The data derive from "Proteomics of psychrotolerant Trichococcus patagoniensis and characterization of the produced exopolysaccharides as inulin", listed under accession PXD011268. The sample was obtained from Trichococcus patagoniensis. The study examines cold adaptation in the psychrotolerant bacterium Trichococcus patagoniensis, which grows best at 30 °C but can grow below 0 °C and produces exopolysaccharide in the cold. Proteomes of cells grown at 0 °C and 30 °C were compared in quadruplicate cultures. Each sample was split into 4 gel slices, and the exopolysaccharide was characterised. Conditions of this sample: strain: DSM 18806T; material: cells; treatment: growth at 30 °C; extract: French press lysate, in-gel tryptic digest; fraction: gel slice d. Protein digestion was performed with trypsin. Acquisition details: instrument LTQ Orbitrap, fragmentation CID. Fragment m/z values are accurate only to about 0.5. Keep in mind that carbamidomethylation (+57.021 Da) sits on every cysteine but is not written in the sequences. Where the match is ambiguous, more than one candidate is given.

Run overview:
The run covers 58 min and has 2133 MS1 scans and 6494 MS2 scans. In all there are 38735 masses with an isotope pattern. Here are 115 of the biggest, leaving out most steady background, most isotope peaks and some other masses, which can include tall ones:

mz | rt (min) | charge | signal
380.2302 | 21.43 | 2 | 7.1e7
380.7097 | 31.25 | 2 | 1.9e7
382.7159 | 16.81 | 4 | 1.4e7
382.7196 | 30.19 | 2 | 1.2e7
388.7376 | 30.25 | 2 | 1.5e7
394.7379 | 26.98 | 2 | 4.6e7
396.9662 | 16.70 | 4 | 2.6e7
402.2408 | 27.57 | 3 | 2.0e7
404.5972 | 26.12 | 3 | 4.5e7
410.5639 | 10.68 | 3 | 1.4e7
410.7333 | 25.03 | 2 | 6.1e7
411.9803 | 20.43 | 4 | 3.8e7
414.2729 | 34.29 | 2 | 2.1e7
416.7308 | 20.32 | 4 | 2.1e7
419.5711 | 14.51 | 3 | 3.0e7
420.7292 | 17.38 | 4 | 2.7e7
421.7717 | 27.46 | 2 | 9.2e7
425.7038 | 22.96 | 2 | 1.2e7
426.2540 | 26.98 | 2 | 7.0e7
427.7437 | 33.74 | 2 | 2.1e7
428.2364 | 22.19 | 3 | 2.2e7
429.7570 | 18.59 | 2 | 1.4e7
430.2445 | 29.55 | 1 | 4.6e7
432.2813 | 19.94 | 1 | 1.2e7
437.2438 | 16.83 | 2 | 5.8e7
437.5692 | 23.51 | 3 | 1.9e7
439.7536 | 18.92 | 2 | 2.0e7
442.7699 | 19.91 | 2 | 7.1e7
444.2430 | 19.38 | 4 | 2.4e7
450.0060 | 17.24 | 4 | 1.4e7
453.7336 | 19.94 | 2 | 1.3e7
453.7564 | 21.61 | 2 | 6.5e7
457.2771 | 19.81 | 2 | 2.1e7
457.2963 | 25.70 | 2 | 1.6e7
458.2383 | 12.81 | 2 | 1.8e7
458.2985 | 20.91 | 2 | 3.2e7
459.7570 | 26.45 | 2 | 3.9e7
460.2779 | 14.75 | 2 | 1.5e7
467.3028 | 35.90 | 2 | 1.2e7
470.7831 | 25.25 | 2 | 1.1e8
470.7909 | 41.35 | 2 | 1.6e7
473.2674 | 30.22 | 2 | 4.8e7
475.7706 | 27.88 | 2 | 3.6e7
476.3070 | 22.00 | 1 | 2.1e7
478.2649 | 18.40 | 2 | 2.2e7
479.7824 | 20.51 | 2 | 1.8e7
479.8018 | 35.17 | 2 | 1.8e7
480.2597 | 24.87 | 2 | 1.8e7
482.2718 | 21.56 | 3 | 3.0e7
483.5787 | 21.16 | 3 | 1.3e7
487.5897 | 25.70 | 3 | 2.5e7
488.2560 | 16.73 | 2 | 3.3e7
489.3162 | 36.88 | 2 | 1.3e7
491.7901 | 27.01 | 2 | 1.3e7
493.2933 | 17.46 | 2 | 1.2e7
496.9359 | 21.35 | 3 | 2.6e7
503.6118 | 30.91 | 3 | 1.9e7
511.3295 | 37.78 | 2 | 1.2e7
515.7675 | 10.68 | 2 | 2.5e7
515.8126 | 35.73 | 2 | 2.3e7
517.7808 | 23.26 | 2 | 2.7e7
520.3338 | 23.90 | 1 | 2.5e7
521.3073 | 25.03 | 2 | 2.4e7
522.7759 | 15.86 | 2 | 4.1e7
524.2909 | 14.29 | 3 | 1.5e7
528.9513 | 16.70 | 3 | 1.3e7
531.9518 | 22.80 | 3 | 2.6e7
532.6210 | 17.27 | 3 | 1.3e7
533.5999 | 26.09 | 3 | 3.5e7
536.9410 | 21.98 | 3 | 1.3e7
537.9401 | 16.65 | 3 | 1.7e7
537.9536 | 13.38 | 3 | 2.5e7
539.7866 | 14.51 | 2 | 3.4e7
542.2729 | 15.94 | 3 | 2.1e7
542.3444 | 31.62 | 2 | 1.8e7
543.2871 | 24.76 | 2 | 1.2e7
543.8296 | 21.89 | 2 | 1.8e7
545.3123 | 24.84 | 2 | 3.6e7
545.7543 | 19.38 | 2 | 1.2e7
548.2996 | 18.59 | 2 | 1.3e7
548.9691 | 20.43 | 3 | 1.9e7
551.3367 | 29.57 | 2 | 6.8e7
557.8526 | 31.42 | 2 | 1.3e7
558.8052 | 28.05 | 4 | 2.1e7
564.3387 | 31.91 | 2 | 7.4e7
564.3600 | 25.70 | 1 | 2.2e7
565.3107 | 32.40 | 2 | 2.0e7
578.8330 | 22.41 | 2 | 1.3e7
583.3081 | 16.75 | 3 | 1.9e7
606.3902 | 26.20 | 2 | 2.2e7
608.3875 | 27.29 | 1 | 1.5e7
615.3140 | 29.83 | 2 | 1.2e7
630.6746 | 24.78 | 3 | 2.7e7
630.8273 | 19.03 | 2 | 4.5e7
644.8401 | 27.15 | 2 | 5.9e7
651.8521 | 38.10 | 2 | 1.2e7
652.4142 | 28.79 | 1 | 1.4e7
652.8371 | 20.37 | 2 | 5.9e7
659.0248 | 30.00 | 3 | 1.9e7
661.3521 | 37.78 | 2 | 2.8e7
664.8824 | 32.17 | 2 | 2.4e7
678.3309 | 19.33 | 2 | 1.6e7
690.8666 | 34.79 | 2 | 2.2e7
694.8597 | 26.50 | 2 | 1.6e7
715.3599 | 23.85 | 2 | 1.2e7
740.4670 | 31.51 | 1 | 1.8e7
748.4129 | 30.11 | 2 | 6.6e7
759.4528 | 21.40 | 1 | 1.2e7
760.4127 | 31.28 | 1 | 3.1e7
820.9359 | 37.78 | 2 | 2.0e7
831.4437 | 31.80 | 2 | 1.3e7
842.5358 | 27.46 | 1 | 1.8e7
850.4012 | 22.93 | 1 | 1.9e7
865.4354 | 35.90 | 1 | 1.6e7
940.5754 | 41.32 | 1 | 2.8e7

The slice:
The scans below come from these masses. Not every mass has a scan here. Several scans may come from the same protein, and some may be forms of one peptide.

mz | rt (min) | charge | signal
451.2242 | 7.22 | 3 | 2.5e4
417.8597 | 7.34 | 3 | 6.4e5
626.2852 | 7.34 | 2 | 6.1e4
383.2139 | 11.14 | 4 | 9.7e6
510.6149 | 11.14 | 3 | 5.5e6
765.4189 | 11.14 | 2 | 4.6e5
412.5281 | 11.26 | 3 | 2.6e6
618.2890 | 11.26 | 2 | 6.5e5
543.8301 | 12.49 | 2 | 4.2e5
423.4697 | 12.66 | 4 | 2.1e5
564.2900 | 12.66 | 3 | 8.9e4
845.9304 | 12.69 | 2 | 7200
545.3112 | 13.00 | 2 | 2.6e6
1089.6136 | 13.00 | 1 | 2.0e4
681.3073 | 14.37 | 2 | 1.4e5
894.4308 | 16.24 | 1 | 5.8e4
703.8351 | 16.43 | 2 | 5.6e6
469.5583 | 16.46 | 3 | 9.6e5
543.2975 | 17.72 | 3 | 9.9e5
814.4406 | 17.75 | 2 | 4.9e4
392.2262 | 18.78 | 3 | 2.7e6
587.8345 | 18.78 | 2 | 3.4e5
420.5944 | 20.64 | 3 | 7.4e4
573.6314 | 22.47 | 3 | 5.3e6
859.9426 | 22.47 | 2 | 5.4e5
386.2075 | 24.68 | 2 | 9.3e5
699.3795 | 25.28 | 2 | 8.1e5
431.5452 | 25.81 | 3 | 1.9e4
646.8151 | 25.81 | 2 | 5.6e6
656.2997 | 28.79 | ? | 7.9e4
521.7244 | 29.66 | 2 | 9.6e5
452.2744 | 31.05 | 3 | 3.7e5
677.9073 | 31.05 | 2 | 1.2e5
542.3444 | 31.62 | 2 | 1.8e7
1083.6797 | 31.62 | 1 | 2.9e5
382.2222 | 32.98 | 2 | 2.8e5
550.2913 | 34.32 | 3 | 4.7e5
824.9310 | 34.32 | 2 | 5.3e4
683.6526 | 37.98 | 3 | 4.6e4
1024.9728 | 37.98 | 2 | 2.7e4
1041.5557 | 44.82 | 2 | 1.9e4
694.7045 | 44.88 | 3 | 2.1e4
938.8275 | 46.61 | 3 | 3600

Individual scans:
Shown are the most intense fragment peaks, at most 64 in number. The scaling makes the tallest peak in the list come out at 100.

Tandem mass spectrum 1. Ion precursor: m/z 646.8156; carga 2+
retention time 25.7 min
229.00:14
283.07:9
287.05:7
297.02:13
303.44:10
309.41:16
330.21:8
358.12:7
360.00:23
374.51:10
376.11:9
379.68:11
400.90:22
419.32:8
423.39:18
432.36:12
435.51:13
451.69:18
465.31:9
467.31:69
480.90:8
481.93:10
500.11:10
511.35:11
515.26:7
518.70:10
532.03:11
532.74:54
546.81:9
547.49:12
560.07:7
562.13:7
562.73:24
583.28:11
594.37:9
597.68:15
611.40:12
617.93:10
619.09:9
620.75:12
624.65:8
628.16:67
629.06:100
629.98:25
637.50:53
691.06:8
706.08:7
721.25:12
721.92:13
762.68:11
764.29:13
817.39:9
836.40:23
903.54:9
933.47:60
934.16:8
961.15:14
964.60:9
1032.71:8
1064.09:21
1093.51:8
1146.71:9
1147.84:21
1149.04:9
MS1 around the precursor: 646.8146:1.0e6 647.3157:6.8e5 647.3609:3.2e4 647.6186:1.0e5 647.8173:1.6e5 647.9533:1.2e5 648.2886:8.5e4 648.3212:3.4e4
Hits:
#1 EVMPDPIYNSK - very high
Interpreted peaks:
b2: 229.00
b3: 360.00
y8 2+: 467.31
y4: 511.35
y9 2+: 532.74
precursor-H2O 2+: 637.50
y6: 721.25
b7-H2O: 764.29
y7: 836.40
y8: 933.47

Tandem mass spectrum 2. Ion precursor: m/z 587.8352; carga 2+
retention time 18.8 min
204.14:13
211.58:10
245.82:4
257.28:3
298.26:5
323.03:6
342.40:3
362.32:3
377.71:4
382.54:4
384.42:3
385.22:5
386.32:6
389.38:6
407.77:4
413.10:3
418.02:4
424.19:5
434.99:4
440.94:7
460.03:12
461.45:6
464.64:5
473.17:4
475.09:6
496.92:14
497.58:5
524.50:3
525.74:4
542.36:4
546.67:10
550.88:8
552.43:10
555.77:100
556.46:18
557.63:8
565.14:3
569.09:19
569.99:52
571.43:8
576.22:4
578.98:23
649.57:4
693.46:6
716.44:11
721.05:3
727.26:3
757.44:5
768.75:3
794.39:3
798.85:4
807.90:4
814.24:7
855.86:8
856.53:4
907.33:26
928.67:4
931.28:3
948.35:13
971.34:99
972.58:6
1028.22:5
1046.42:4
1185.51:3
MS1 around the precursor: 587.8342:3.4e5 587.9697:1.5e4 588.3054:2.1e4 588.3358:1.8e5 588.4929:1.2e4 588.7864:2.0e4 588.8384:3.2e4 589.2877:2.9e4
Hits:
#1 LINRIM(+15.99)VDGK - very high
Interpreted peaks:
y2: 204.14
b3-H2O: 323.03
y4: 418.02
b4: 496.92
y5: 565.14
precursor-H2O 2+: 578.98
b6: 757.44
b7: 856.53
y8-NH3: 931.28
y8: 948.35
b8: 971.34

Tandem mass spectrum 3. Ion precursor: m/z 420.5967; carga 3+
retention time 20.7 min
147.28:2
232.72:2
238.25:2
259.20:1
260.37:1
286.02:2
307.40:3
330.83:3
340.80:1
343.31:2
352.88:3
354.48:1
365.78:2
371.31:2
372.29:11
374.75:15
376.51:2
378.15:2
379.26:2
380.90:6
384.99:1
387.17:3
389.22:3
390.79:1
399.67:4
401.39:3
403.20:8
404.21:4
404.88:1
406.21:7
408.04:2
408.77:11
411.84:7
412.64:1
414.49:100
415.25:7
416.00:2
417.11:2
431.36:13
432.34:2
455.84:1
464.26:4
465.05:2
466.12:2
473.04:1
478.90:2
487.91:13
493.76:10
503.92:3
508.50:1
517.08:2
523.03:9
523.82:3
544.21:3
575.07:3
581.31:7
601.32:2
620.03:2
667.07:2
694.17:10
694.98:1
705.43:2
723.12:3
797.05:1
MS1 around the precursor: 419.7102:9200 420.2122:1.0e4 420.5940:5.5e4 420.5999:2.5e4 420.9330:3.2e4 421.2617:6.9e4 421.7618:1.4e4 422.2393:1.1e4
Hits:
#1 EGVILKTFPKK - very high
Interpreted peaks:
y1: 147.28
y3: 372.29
y6 2+: 374.75
precursor-H2O 3+: 414.49
y7 2+: 431.36
y8 2+: 487.91
b9 2+: 493.76

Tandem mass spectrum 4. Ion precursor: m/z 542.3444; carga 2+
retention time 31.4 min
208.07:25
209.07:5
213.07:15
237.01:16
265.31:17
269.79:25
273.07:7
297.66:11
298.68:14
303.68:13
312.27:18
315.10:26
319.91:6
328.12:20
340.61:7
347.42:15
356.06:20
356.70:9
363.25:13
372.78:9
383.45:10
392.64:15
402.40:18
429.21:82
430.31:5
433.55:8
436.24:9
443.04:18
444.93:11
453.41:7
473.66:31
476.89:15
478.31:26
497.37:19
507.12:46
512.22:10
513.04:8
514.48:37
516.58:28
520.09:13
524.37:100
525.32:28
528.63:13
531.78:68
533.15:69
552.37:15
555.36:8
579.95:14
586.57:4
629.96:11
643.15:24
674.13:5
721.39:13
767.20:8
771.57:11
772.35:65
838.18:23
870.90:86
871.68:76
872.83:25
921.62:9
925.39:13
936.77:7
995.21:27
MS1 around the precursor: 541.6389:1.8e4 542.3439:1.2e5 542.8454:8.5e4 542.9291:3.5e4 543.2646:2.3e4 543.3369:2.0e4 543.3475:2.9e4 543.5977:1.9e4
Hits:
#1 VIVEGINIVK - very high
Interpreted peaks:
b2: 213.07
b3: 312.27
y8 2+: 436.24
precursor-H2O 2+: 533.15
y5: 586.57
y7: 772.35

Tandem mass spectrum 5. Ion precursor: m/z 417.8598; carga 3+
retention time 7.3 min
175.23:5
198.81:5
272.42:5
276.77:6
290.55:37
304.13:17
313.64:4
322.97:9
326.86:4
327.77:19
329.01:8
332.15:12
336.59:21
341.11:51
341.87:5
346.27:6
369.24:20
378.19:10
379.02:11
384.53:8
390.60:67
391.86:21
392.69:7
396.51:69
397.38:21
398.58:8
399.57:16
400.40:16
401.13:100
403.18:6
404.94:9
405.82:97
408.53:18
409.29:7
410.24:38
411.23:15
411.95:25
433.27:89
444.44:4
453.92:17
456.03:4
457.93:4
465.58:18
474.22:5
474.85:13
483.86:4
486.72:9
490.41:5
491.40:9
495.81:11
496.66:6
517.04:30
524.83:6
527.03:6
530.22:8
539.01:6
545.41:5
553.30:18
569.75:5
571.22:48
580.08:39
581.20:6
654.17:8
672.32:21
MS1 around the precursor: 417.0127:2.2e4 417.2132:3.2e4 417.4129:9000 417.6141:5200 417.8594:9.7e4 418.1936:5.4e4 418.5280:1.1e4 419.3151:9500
Hits:
#1 LRGEDTM(+15.99)EER - very high
Interpreted peaks:
y1: 175.23
y4 2+: 290.55
y2: 304.13
b6-H2O 2+: 327.77
b6 2+: 336.59
y5 2+: 341.11
b7-H2O 2+: 401.13
b7 2+: 410.24
precursor-H2O 3+: 411.95
y3: 433.27
b8 2+: 474.85
b9-H2O 2+: 530.22
y9 2+: 569.75
b5: 571.22
y4: 580.08
y4 isotope: 581.20
b6: 672.32

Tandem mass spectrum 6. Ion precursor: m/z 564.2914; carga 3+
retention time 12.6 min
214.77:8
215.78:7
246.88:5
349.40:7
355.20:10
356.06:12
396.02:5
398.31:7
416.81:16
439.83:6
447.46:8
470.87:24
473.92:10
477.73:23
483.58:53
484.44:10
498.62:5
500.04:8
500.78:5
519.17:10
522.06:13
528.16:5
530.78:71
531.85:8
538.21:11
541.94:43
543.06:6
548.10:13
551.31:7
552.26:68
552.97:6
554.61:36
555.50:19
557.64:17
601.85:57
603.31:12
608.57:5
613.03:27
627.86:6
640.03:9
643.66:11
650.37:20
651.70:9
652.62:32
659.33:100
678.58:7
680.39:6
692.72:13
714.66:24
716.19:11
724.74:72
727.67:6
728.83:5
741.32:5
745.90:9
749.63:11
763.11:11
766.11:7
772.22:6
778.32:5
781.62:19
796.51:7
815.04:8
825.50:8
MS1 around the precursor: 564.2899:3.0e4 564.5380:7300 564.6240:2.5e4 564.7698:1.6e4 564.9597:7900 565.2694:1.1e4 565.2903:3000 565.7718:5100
Hits:
#1 EIMDAANNSGASVKKR - very high
Interpreted peaks:
y8 2+: 416.81
y9 2+ or b9 2+: 473.92
y14 3+: 483.58
y10 2+: 530.78
b11 2+: 538.21
y12 2+: 601.85
a6: 603.31
y13 2+: 659.33
y14 2+: 724.74
y15 2+: 781.62

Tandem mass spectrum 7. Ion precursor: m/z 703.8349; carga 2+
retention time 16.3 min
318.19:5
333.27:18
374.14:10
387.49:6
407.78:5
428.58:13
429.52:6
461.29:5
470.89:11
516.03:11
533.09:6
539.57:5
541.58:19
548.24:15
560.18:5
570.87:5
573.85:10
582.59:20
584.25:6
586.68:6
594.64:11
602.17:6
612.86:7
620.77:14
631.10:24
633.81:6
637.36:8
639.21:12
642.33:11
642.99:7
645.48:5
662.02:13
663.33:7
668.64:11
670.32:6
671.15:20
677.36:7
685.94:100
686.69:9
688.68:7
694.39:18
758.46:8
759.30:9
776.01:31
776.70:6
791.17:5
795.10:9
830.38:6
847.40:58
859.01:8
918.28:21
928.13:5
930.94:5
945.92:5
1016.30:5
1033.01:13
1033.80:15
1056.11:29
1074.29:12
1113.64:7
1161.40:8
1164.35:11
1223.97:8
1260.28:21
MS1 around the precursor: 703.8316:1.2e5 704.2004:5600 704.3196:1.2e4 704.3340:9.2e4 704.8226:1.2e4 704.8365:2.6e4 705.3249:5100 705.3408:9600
Hits:
#1 EIMDAANNSGASVK - very high
Interpreted peaks:
y3: 333.27
b3: 374.14
b4-H2O: 470.89
y6: 548.24
b5: 560.18
y12 2+: 582.59
b6: 631.10
y13 2+: 639.21
y7: 662.02
y8: 776.01
y9-NH3: 830.38
y9: 847.40
b8: 859.01
y10: 918.28
b9-H2O: 928.13
y11-NH3: 1016.30
b11: 1074.29
b12: 1161.40
y12: 1164.35
b13: 1260.28

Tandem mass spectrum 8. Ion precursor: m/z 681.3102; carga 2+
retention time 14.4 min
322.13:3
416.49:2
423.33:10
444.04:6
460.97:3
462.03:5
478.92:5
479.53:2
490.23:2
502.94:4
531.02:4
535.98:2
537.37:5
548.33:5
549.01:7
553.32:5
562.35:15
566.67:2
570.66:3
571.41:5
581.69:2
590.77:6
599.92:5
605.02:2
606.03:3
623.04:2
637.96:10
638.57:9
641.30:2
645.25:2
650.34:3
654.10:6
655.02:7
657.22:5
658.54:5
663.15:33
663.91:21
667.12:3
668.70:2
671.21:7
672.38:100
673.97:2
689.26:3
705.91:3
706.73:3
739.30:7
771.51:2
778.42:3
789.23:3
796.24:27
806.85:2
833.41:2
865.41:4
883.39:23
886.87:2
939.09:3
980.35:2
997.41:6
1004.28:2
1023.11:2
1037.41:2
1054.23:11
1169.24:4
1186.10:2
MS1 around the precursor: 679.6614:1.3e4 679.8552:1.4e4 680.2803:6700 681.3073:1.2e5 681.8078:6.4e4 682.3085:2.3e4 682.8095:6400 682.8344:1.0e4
Hits:
#1 YGSGNSGTTNTFR - very high
Interpreted peaks:
y2: 322.13
y3: 423.33
b5-H2O: 460.97
b5-NH3: 462.03
y4: 537.37
y11-H2O 2+: 562.35
b7: 623.04
y5: 637.96
precursor-H2O 2+: 672.38
y6: 739.30
y7-H2O: 778.42
y7: 796.24
y8-H2O: 865.41
y8: 883.39
y9-NH3: 980.35
y9: 997.41
y10: 1054.23

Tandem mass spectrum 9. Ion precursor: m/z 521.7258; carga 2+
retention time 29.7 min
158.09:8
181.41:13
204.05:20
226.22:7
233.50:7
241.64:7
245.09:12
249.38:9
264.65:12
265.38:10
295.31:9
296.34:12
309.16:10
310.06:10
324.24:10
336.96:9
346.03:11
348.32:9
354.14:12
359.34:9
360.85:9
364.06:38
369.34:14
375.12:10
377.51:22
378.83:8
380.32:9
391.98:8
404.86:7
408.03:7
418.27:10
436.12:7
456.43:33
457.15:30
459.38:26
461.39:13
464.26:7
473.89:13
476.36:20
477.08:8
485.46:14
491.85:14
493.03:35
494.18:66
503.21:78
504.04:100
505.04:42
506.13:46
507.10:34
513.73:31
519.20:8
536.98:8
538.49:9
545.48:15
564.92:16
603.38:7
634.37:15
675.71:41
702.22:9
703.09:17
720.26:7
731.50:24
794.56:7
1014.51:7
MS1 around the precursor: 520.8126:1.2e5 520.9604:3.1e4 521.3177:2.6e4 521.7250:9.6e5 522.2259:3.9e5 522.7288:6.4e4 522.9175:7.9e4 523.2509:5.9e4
Hits: not identified

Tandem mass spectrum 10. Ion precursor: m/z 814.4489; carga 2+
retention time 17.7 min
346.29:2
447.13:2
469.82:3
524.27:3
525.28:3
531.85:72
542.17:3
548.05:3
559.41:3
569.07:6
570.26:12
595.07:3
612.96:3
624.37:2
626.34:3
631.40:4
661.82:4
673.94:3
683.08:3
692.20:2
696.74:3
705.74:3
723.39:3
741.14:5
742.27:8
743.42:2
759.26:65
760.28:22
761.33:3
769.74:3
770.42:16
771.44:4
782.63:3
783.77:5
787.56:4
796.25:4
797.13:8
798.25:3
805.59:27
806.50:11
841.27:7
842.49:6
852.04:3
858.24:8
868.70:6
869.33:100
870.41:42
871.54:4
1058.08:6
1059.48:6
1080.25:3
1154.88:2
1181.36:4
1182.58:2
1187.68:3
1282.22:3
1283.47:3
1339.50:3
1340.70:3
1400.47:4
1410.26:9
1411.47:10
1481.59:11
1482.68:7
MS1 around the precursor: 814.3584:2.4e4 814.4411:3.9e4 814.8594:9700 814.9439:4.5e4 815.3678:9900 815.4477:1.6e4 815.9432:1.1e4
Hits:
#1 ARAAAESIVPNTTGAAK - very high
Interpreted peaks:
y5: 447.13
b11-H2O 2+: 531.85
a6: 542.17
y6: 548.05
b6: 570.26
y8-NH3 or a8: 742.27
y8: 759.26
y8 isotope: 760.28
b8: 770.42
b8 isotope: 771.44
precursor-H2O 2+: 805.59
y9: 858.24
b9: 869.33
b9 isotope: 870.41
b11: 1080.25
b12: 1181.36
y12: 1187.68
b14: 1339.50
y15: 1400.47
b16: 1481.59
b16 isotope: 1482.68

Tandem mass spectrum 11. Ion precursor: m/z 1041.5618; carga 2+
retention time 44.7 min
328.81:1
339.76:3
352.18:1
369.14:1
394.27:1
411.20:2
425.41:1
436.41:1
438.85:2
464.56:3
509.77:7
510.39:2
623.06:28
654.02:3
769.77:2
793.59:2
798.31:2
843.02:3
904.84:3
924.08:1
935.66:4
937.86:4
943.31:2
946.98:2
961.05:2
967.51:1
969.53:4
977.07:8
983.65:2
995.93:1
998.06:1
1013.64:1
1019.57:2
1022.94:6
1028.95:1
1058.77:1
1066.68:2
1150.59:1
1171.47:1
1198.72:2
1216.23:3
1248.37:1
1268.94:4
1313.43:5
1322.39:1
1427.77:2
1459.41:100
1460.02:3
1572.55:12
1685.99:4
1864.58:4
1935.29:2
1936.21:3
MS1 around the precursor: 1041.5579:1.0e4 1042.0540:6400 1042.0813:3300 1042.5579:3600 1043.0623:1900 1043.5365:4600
Hits:
#1 IVALLIPGEYEDDPPELAK - very high
Interpreted peaks:
b5: 510.39
b6: 623.06
y6: 654.02
y17 2+: 935.66
b11: 1198.72
b12: 1313.43
y13: 1459.41
y14: 1572.55
b17: 1864.58

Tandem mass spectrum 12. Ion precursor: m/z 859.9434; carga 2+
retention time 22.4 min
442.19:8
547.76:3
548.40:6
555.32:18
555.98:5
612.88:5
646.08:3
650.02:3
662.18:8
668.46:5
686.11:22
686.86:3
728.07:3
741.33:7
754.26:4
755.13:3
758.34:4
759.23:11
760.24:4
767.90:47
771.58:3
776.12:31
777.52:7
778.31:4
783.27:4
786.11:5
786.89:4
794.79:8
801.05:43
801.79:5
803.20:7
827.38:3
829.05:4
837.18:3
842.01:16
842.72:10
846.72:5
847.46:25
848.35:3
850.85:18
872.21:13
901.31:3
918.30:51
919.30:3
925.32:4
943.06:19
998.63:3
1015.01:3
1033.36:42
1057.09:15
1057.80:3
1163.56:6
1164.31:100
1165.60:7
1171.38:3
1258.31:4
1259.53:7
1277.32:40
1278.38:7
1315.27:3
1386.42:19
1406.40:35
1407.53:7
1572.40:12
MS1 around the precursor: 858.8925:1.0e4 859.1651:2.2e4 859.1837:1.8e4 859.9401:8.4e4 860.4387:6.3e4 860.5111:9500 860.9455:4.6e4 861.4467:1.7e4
Against scan 7, the neutral mass is about 312.22 Da heavier. Recurring here: scan 7's y7, y8, y9, y10 and y12. Moved by the same mass: that scan's b3 to 686.11 (b6 here), b5 to 872.21 (b8 here), b6 to 943.06 (b9 here), b8 to 1171.38 (b11 here), b11 to 1386.42 (b14 here).
Hits:
#1 LAKEIMDAANNSGASVK - very high
Interpreted peaks:
b4: 442.19
b5: 555.32
y7: 662.18
b6: 686.11
y15 2+: 767.90
y8: 776.12
b7-H2O: 783.27
b7: 801.05
y16 2+: 803.20
y9-H2O: 829.05
y9: 847.46
y9 isotope: 848.35
precursor-H2O 2+: 850.85
b8: 872.21
y10-NH3: 901.31
y10: 918.30
y10 isotope: 919.30
b9-H2O: 925.32
b9: 943.06
y11: 1033.36
b10: 1057.09
y12: 1164.31
b11: 1171.38
b12: 1258.31
y13: 1277.32
y13 isotope: 1278.38
b13: 1315.27
b14: 1386.42
y14: 1406.40
y14 isotope: 1407.53
b16: 1572.40

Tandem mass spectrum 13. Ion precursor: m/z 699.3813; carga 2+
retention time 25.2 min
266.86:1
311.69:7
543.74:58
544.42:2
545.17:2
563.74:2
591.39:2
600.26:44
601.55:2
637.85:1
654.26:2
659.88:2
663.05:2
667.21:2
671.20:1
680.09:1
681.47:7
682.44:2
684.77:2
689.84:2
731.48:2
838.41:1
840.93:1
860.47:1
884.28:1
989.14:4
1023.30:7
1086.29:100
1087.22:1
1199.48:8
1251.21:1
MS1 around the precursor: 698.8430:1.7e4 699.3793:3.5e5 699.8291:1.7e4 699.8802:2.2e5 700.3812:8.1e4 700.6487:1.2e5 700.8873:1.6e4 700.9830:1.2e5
Hits:
#1 VVIPEEEQVEVK - very high
Interpreted peaks:
y9 2+: 543.74
y10 2+: 600.26
b6: 667.21
y8: 989.14
b9: 1023.30
y9: 1086.29
y9 isotope: 1087.22
y10: 1199.48

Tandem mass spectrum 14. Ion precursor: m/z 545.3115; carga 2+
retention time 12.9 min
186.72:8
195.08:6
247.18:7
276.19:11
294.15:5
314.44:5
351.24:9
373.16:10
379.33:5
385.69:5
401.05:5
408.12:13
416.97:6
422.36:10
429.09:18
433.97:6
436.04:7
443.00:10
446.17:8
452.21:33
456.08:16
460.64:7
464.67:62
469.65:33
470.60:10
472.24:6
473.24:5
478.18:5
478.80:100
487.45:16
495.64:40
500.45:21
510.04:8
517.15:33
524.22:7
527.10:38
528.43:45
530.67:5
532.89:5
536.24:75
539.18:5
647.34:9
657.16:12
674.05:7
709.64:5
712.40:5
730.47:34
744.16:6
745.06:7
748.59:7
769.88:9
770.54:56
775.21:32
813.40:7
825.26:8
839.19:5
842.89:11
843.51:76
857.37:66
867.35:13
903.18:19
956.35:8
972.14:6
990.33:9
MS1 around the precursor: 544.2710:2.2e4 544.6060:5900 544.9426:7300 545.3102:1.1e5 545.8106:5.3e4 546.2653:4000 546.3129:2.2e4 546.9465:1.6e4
Hits:
#1 VSKKTGEIID - very high
Interpreted peaks:
b8 2+: 422.36
b4: 443.00
y8 2+: 452.21
b9 2+: 478.80
y9 2+: 495.64
precursor-H2O 2+: 536.24
y6: 647.34
b7-H2O: 712.40
b7: 730.47
y7: 775.21
b8-H2O: 825.26
b8: 843.51
y8: 903.18
b9: 956.35
y9: 990.33

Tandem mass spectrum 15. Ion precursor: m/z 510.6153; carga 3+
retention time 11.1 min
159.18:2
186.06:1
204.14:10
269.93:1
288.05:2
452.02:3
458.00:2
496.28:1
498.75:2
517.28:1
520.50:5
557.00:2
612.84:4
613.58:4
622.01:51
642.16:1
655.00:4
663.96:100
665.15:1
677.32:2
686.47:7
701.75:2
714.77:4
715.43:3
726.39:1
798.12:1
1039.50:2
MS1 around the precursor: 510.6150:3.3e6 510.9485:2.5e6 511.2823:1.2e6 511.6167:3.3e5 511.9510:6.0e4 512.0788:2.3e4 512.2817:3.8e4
Hits:
#1 TGEPTRVGSKVVDGK - very high
Interpreted peaks:
y2: 204.14
b3: 288.05
y5: 517.28
b11 2+: 557.00
y12-H2O 2+: 612.84
y12 2+: 622.01
b13-H2O 2+: 655.00
b13 2+: 663.96
y13-H2O 2+: 677.32
y13 2+: 686.47
y14 2+: 714.77

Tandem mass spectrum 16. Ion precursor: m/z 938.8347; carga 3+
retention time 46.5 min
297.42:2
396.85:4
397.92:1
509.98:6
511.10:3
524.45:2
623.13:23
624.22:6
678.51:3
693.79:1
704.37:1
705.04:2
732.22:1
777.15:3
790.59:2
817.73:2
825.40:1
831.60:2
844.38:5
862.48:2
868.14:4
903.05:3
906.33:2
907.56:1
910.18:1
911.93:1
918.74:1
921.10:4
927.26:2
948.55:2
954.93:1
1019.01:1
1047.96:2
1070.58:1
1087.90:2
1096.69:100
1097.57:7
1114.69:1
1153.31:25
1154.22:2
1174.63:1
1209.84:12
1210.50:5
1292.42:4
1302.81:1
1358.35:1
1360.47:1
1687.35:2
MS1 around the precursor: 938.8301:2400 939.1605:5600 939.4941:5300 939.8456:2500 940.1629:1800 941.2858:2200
Hits:
#1 IVALLIPGEYEDDPPELAKVM(+15.99)FNPK - high
Interpreted peaks:
b4: 396.85
b4 isotope: 397.92
b5: 509.98
b6: 623.13
b6 isotope: 624.22
b8: 777.15
y22 3+: 844.38
b9: 906.33
y18 2+: 1047.96
y19 2+: 1096.69
y20 2+: 1153.31
y21 2+: 1209.84
y23-H2O 2+: 1292.42

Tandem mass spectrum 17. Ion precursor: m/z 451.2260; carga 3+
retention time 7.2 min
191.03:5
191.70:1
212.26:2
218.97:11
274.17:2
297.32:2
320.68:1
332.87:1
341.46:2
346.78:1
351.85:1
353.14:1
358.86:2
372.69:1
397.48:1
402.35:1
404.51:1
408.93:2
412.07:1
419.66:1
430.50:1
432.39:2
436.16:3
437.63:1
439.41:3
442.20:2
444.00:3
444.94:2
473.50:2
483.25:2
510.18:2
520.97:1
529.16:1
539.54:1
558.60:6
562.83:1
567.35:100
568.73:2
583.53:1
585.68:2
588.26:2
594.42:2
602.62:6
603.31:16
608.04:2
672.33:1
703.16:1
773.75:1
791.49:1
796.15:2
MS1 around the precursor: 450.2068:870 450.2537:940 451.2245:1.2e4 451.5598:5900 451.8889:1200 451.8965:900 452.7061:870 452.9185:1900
Hits:
#1 FAGGTKSDAANNAK - very high
Interpreted peaks:
a2: 191.03
b2: 218.97
y12 2+: 567.35
y6: 588.26

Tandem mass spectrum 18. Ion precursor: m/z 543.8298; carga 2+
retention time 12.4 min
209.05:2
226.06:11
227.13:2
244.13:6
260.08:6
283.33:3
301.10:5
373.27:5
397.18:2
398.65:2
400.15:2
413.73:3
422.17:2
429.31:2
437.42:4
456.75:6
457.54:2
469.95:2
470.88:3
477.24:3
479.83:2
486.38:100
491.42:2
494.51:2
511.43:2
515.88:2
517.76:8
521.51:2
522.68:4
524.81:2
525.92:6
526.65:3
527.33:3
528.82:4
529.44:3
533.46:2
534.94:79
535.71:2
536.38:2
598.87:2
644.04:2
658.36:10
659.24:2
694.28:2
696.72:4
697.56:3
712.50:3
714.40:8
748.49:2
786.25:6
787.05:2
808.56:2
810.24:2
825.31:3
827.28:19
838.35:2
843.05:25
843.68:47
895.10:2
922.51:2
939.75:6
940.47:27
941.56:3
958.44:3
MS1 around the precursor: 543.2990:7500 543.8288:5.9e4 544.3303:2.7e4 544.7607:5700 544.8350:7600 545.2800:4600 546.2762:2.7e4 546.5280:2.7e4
Hits:
#1 DKGKEGVILK - very high
Interpreted peaks:
b2-H2O: 226.06
b2: 244.13
y2: 260.08
b3: 301.10
y3: 373.27
b4: 429.31
y9 2+: 486.38
y5: 529.44
precursor-H2O 2+: 534.94
y6: 658.36
y6 isotope: 659.24
b7: 714.40
b8: 827.28
y8: 843.68
b9-H2O: 922.51
b9: 940.47
b9 isotope: 941.56

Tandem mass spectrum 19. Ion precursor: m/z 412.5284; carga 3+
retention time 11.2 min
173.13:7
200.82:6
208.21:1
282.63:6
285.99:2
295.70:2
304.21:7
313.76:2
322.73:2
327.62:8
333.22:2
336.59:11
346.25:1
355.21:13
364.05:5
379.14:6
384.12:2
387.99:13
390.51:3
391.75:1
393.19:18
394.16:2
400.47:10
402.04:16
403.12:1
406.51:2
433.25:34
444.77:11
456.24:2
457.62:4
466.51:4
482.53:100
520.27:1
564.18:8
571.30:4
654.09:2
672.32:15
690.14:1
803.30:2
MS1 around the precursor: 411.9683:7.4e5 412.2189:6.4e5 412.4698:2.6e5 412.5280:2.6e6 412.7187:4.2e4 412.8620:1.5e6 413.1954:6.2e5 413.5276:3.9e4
Compared with scan 5, the neutral mass is about 15.99 Da lighter. Recurring here: that scan's b5, b6, b6 2+, y2 and y3. Moved by the same mass, divided by the ion's charge: scan 5's b7 2+ to 402.04, y4 to 564.18, y4 2+ to 282.63.
Hits:
#1 LRGEDTMEER - very high
Interpreted peaks:
y4 2+: 282.63
y2: 304.21
b6 2+: 336.59
b7-H2O 2+: 393.19
b7 2+: 402.04
precursor-H2O 3+: 406.51
y3: 433.25
b4: 456.24
y4: 564.18
b5: 571.30
b6: 672.32

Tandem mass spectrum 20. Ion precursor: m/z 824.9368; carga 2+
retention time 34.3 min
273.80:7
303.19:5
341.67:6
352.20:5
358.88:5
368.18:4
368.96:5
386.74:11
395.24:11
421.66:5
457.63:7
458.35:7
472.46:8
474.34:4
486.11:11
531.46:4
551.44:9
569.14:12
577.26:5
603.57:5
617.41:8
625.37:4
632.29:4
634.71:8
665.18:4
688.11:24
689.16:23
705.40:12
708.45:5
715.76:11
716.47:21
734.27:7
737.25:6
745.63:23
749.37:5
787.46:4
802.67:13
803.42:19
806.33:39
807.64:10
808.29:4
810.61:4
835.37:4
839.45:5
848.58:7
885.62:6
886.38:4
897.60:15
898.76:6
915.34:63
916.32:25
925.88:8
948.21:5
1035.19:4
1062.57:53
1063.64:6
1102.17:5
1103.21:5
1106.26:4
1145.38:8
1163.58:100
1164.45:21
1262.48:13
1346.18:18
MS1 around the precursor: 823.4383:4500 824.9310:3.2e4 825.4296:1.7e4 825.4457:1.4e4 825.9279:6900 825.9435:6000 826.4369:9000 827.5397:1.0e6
Hits:
#1 SADLVTFPLSAEDRK - very high
Interpreted peaks:
b3: 273.80
y2: 303.19
b4-H2O: 368.96
b5: 486.11
b6-H2O: 569.14
y6-NH3 or y12 2+: 688.11
y6: 705.40
b7: 734.27
y13 2+: 745.63
y8: 915.34
y8 isotope: 916.32
y9: 1062.57
y9 isotope: 1063.64
y10-H2O: 1145.38
y10: 1163.58
y10 isotope: 1164.45
y11: 1262.48

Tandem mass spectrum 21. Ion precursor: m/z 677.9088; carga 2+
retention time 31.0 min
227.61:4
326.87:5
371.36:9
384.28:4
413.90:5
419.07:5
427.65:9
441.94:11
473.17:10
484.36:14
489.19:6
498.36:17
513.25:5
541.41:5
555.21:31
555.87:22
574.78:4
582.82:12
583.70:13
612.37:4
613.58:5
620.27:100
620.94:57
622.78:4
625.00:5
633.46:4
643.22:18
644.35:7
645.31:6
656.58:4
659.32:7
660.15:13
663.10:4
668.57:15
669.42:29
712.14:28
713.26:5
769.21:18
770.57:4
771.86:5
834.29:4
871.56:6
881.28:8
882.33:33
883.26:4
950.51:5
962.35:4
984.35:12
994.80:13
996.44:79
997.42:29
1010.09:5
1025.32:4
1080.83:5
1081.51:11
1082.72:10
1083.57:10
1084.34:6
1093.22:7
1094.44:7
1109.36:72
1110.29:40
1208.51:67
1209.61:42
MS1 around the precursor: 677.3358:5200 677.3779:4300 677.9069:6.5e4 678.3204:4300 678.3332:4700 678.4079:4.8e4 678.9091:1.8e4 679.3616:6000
Hits:
#1 DRVIVEGINIVK - very high
Interpreted peaks:
y4: 473.17
b10 2+ or a5: 555.21
y11 2+: 620.27
y6: 643.22
y6 isotope: 644.35
precursor-H2O 2+: 668.57
b6: 712.14
b6 isotope: 713.26
b7: 769.21
b8: 882.33
b8 isotope: 883.26
y9: 984.35
b9: 996.44
b9 isotope: 997.42
a10: 1081.51
y10: 1083.57
b10: 1109.36
b10 isotope: 1110.29
b11: 1208.51
b11 isotope: 1209.61

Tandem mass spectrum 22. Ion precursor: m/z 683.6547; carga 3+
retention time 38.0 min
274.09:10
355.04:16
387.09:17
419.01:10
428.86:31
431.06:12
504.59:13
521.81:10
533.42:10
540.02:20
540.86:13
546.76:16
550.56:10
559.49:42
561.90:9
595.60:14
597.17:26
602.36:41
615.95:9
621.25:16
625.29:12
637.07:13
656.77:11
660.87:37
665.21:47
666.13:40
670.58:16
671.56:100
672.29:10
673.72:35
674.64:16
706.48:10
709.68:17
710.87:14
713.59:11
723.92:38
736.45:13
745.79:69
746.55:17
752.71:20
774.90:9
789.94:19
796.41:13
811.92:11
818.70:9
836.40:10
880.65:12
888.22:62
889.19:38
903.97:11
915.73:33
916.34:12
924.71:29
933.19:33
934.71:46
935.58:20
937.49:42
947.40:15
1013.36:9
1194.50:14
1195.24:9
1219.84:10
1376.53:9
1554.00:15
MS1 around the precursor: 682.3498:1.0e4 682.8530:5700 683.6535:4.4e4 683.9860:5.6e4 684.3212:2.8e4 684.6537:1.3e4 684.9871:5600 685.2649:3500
Hits:
#1 TVAWYDNEM(+15.99)SYASQLVR - very high
Interpreted peaks:
y2: 274.09
y3: 387.09
y7 2+: 419.01
y5: 602.36
b5: 621.25
y6: 673.72
y6 isotope: 674.64
b6: 736.45
y13 2+: 796.41
y7: 836.40
b15 2+: 888.22
b11: 1376.53

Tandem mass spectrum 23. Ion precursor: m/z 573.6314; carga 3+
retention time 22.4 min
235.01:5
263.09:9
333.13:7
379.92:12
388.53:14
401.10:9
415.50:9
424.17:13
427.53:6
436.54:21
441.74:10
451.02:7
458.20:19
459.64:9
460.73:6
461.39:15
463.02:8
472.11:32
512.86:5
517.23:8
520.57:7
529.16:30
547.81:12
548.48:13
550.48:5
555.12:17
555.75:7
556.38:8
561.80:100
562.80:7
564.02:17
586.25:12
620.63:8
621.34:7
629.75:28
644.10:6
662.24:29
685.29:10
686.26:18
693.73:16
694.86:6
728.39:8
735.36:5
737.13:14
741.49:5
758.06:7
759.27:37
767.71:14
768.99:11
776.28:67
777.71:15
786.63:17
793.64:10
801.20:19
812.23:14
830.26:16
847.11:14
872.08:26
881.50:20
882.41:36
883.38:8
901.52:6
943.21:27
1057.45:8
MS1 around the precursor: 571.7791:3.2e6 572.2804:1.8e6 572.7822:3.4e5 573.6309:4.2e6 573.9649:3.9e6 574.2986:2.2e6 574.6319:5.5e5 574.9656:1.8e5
The same neutral mass as scan 12, in a different charge state and at about the same time. The peaks in common include scan 12's b7, b8, b9, b10, y7, y8, y9 and y15 2+.
Hits:
#1 LAKEIMDAANNSGASVK - very high
Interpreted peaks:
y3: 333.13
y8 2+: 388.53
b7 2+: 401.10
y9 2+ or b4-H2O: 424.17
b8-H2O 2+: 427.53
b8 2+: 436.54
y10 2+: 459.64
b9-H2O 2+: 463.02
b9 2+: 472.11
y11 2+: 517.23
b10 2+: 529.16
b5: 555.12
b11 2+: 586.25
b12-H2O 2+: 620.63
b12 2+: 629.75
y7-H2O: 644.10
y7: 662.24
b6: 686.26
b14 2+: 693.73
b15-H2O 2+: 728.39
b15 2+: 737.13
y15 2+: 767.71
y8: 776.28
b16-H2O 2+: 777.71
b16 2+: 786.63
b7: 801.20
y9: 847.11
b8: 872.08
b9: 943.21
b10: 1057.45

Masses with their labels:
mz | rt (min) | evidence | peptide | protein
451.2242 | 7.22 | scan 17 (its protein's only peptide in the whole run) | FAGGTKSDAANNAK | dITP/XTP pyrophosphatase (A0A2T5IKL8) (rests on one peptide)
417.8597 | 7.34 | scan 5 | LRGEDTM(+15.99)EER | rpsG
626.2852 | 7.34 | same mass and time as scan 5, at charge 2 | LRGEDTM(+15.99)EER | rpsG
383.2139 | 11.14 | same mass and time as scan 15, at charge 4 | TGEPTRVGSKVVDGK | rplX
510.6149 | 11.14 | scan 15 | TGEPTRVGSKVVDGK | rplX
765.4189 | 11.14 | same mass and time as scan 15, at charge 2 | TGEPTRVGSKVVDGK | rplX
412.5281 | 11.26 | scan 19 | LRGEDTMEER | rpsG
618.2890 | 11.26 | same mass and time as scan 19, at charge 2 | LRGEDTMEER | rpsG
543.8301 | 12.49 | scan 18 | DKGKEGVILK | rplX
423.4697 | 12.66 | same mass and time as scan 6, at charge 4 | EIMDAANNSGASVKKR | rpsG
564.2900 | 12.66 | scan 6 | EIMDAANNSGASVKKR | rpsG
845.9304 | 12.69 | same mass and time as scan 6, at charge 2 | EIMDAANNSGASVKKR | rpsG
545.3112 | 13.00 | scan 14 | VSKKTGEIID | rplX
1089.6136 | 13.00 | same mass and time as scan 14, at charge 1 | VSKKTGEIID | rplX
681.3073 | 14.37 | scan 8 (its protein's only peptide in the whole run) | YGSGNSGTTNTFR | plsY (rests on one peptide)
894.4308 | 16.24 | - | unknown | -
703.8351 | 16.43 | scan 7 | EIMDAANNSGASVK | rpsG
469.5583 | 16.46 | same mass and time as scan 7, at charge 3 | EIMDAANNSGASVK | rpsG
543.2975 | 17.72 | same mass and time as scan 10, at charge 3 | ARAAAESIVPNTTGAAK | Glyceraldehyde-3-phosphate dehydrogenase (A0A2T5IN64)
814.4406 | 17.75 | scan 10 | ARAAAESIVPNTTGAAK | Glyceraldehyde-3-phosphate dehydrogenase (A0A2T5IN64)
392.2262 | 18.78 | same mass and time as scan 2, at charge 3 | LINRIM(+15.99)VDGK | rpsG
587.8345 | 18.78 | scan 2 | LINRIM(+15.99)VDGK | rpsG
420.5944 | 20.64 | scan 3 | EGVILKTFPKK | rplX
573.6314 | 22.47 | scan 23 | LAKEIMDAANNSGASVK | rpsG
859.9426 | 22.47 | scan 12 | LAKEIMDAANNSGASVK | rpsG
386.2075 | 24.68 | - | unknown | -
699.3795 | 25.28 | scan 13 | VVIPEEEQVEVK | nusG
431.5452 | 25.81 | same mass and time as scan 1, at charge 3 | EVMPDPIYNSK | rpsG
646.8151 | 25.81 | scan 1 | EVMPDPIYNSK | rpsG
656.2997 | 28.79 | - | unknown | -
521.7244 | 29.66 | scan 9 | unknown | -
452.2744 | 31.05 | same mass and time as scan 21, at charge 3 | DRVIVEGINIVK | rplX
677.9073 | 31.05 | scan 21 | DRVIVEGINIVK | rplX
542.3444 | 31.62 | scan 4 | VIVEGINIVK | rplX
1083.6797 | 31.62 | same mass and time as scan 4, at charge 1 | VIVEGINIVK | rplX
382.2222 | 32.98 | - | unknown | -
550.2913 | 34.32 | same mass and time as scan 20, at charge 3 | SADLVTFPLSAEDRK | def
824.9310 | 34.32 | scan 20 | SADLVTFPLSAEDRK | def
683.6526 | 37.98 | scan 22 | TVAWYDNEM(+15.99)SYASQLVR | Glyceraldehyde-3-phosphate dehydrogenase (A0A2T5IN64)
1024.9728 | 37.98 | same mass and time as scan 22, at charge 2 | TVAWYDNEM(+15.99)SYASQLVR | Glyceraldehyde-3-phosphate dehydrogenase (A0A2T5IN64)
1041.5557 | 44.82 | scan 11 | IVALLIPGEYEDDPPELAK | def
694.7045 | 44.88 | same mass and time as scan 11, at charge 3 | IVALLIPGEYEDDPPELAK | def
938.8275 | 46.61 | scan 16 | IVALLIPGEYEDDPPELAKVM(+15.99)FNPK | def

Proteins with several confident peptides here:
- Scans 1, 2, 5, 6, 7, 12, 19 and 23: 6 peptides of Small ribosomal subunit protein uS7 (rpsG, A0A2T5IPA7). These scans cover residues 11-21, 26-35 and 110-138 of its 156 residues.
- Scans 3, 4, 14, 15, 18 and 21: 6 peptides of Large ribosomal subunit protein uL24 (rplX, A0A2T5IP82). These scans cover residues 16-42, 75-89 and 93-102 of its 102 residues.
- Scans 10 and 22: 2 peptides of Glyceraldehyde-3-phosphate dehydrogenase (C8U37_105161, A0A2T5IN64). These scans cover residues 199-215 and 309-325 of its 333 residues.
- Scans 11, 16 and 20: 3 peptides of Peptide deformylase (def, A0A2T5IRD1). These scans cover residues 18-32 and 72-96 of its 186 residues.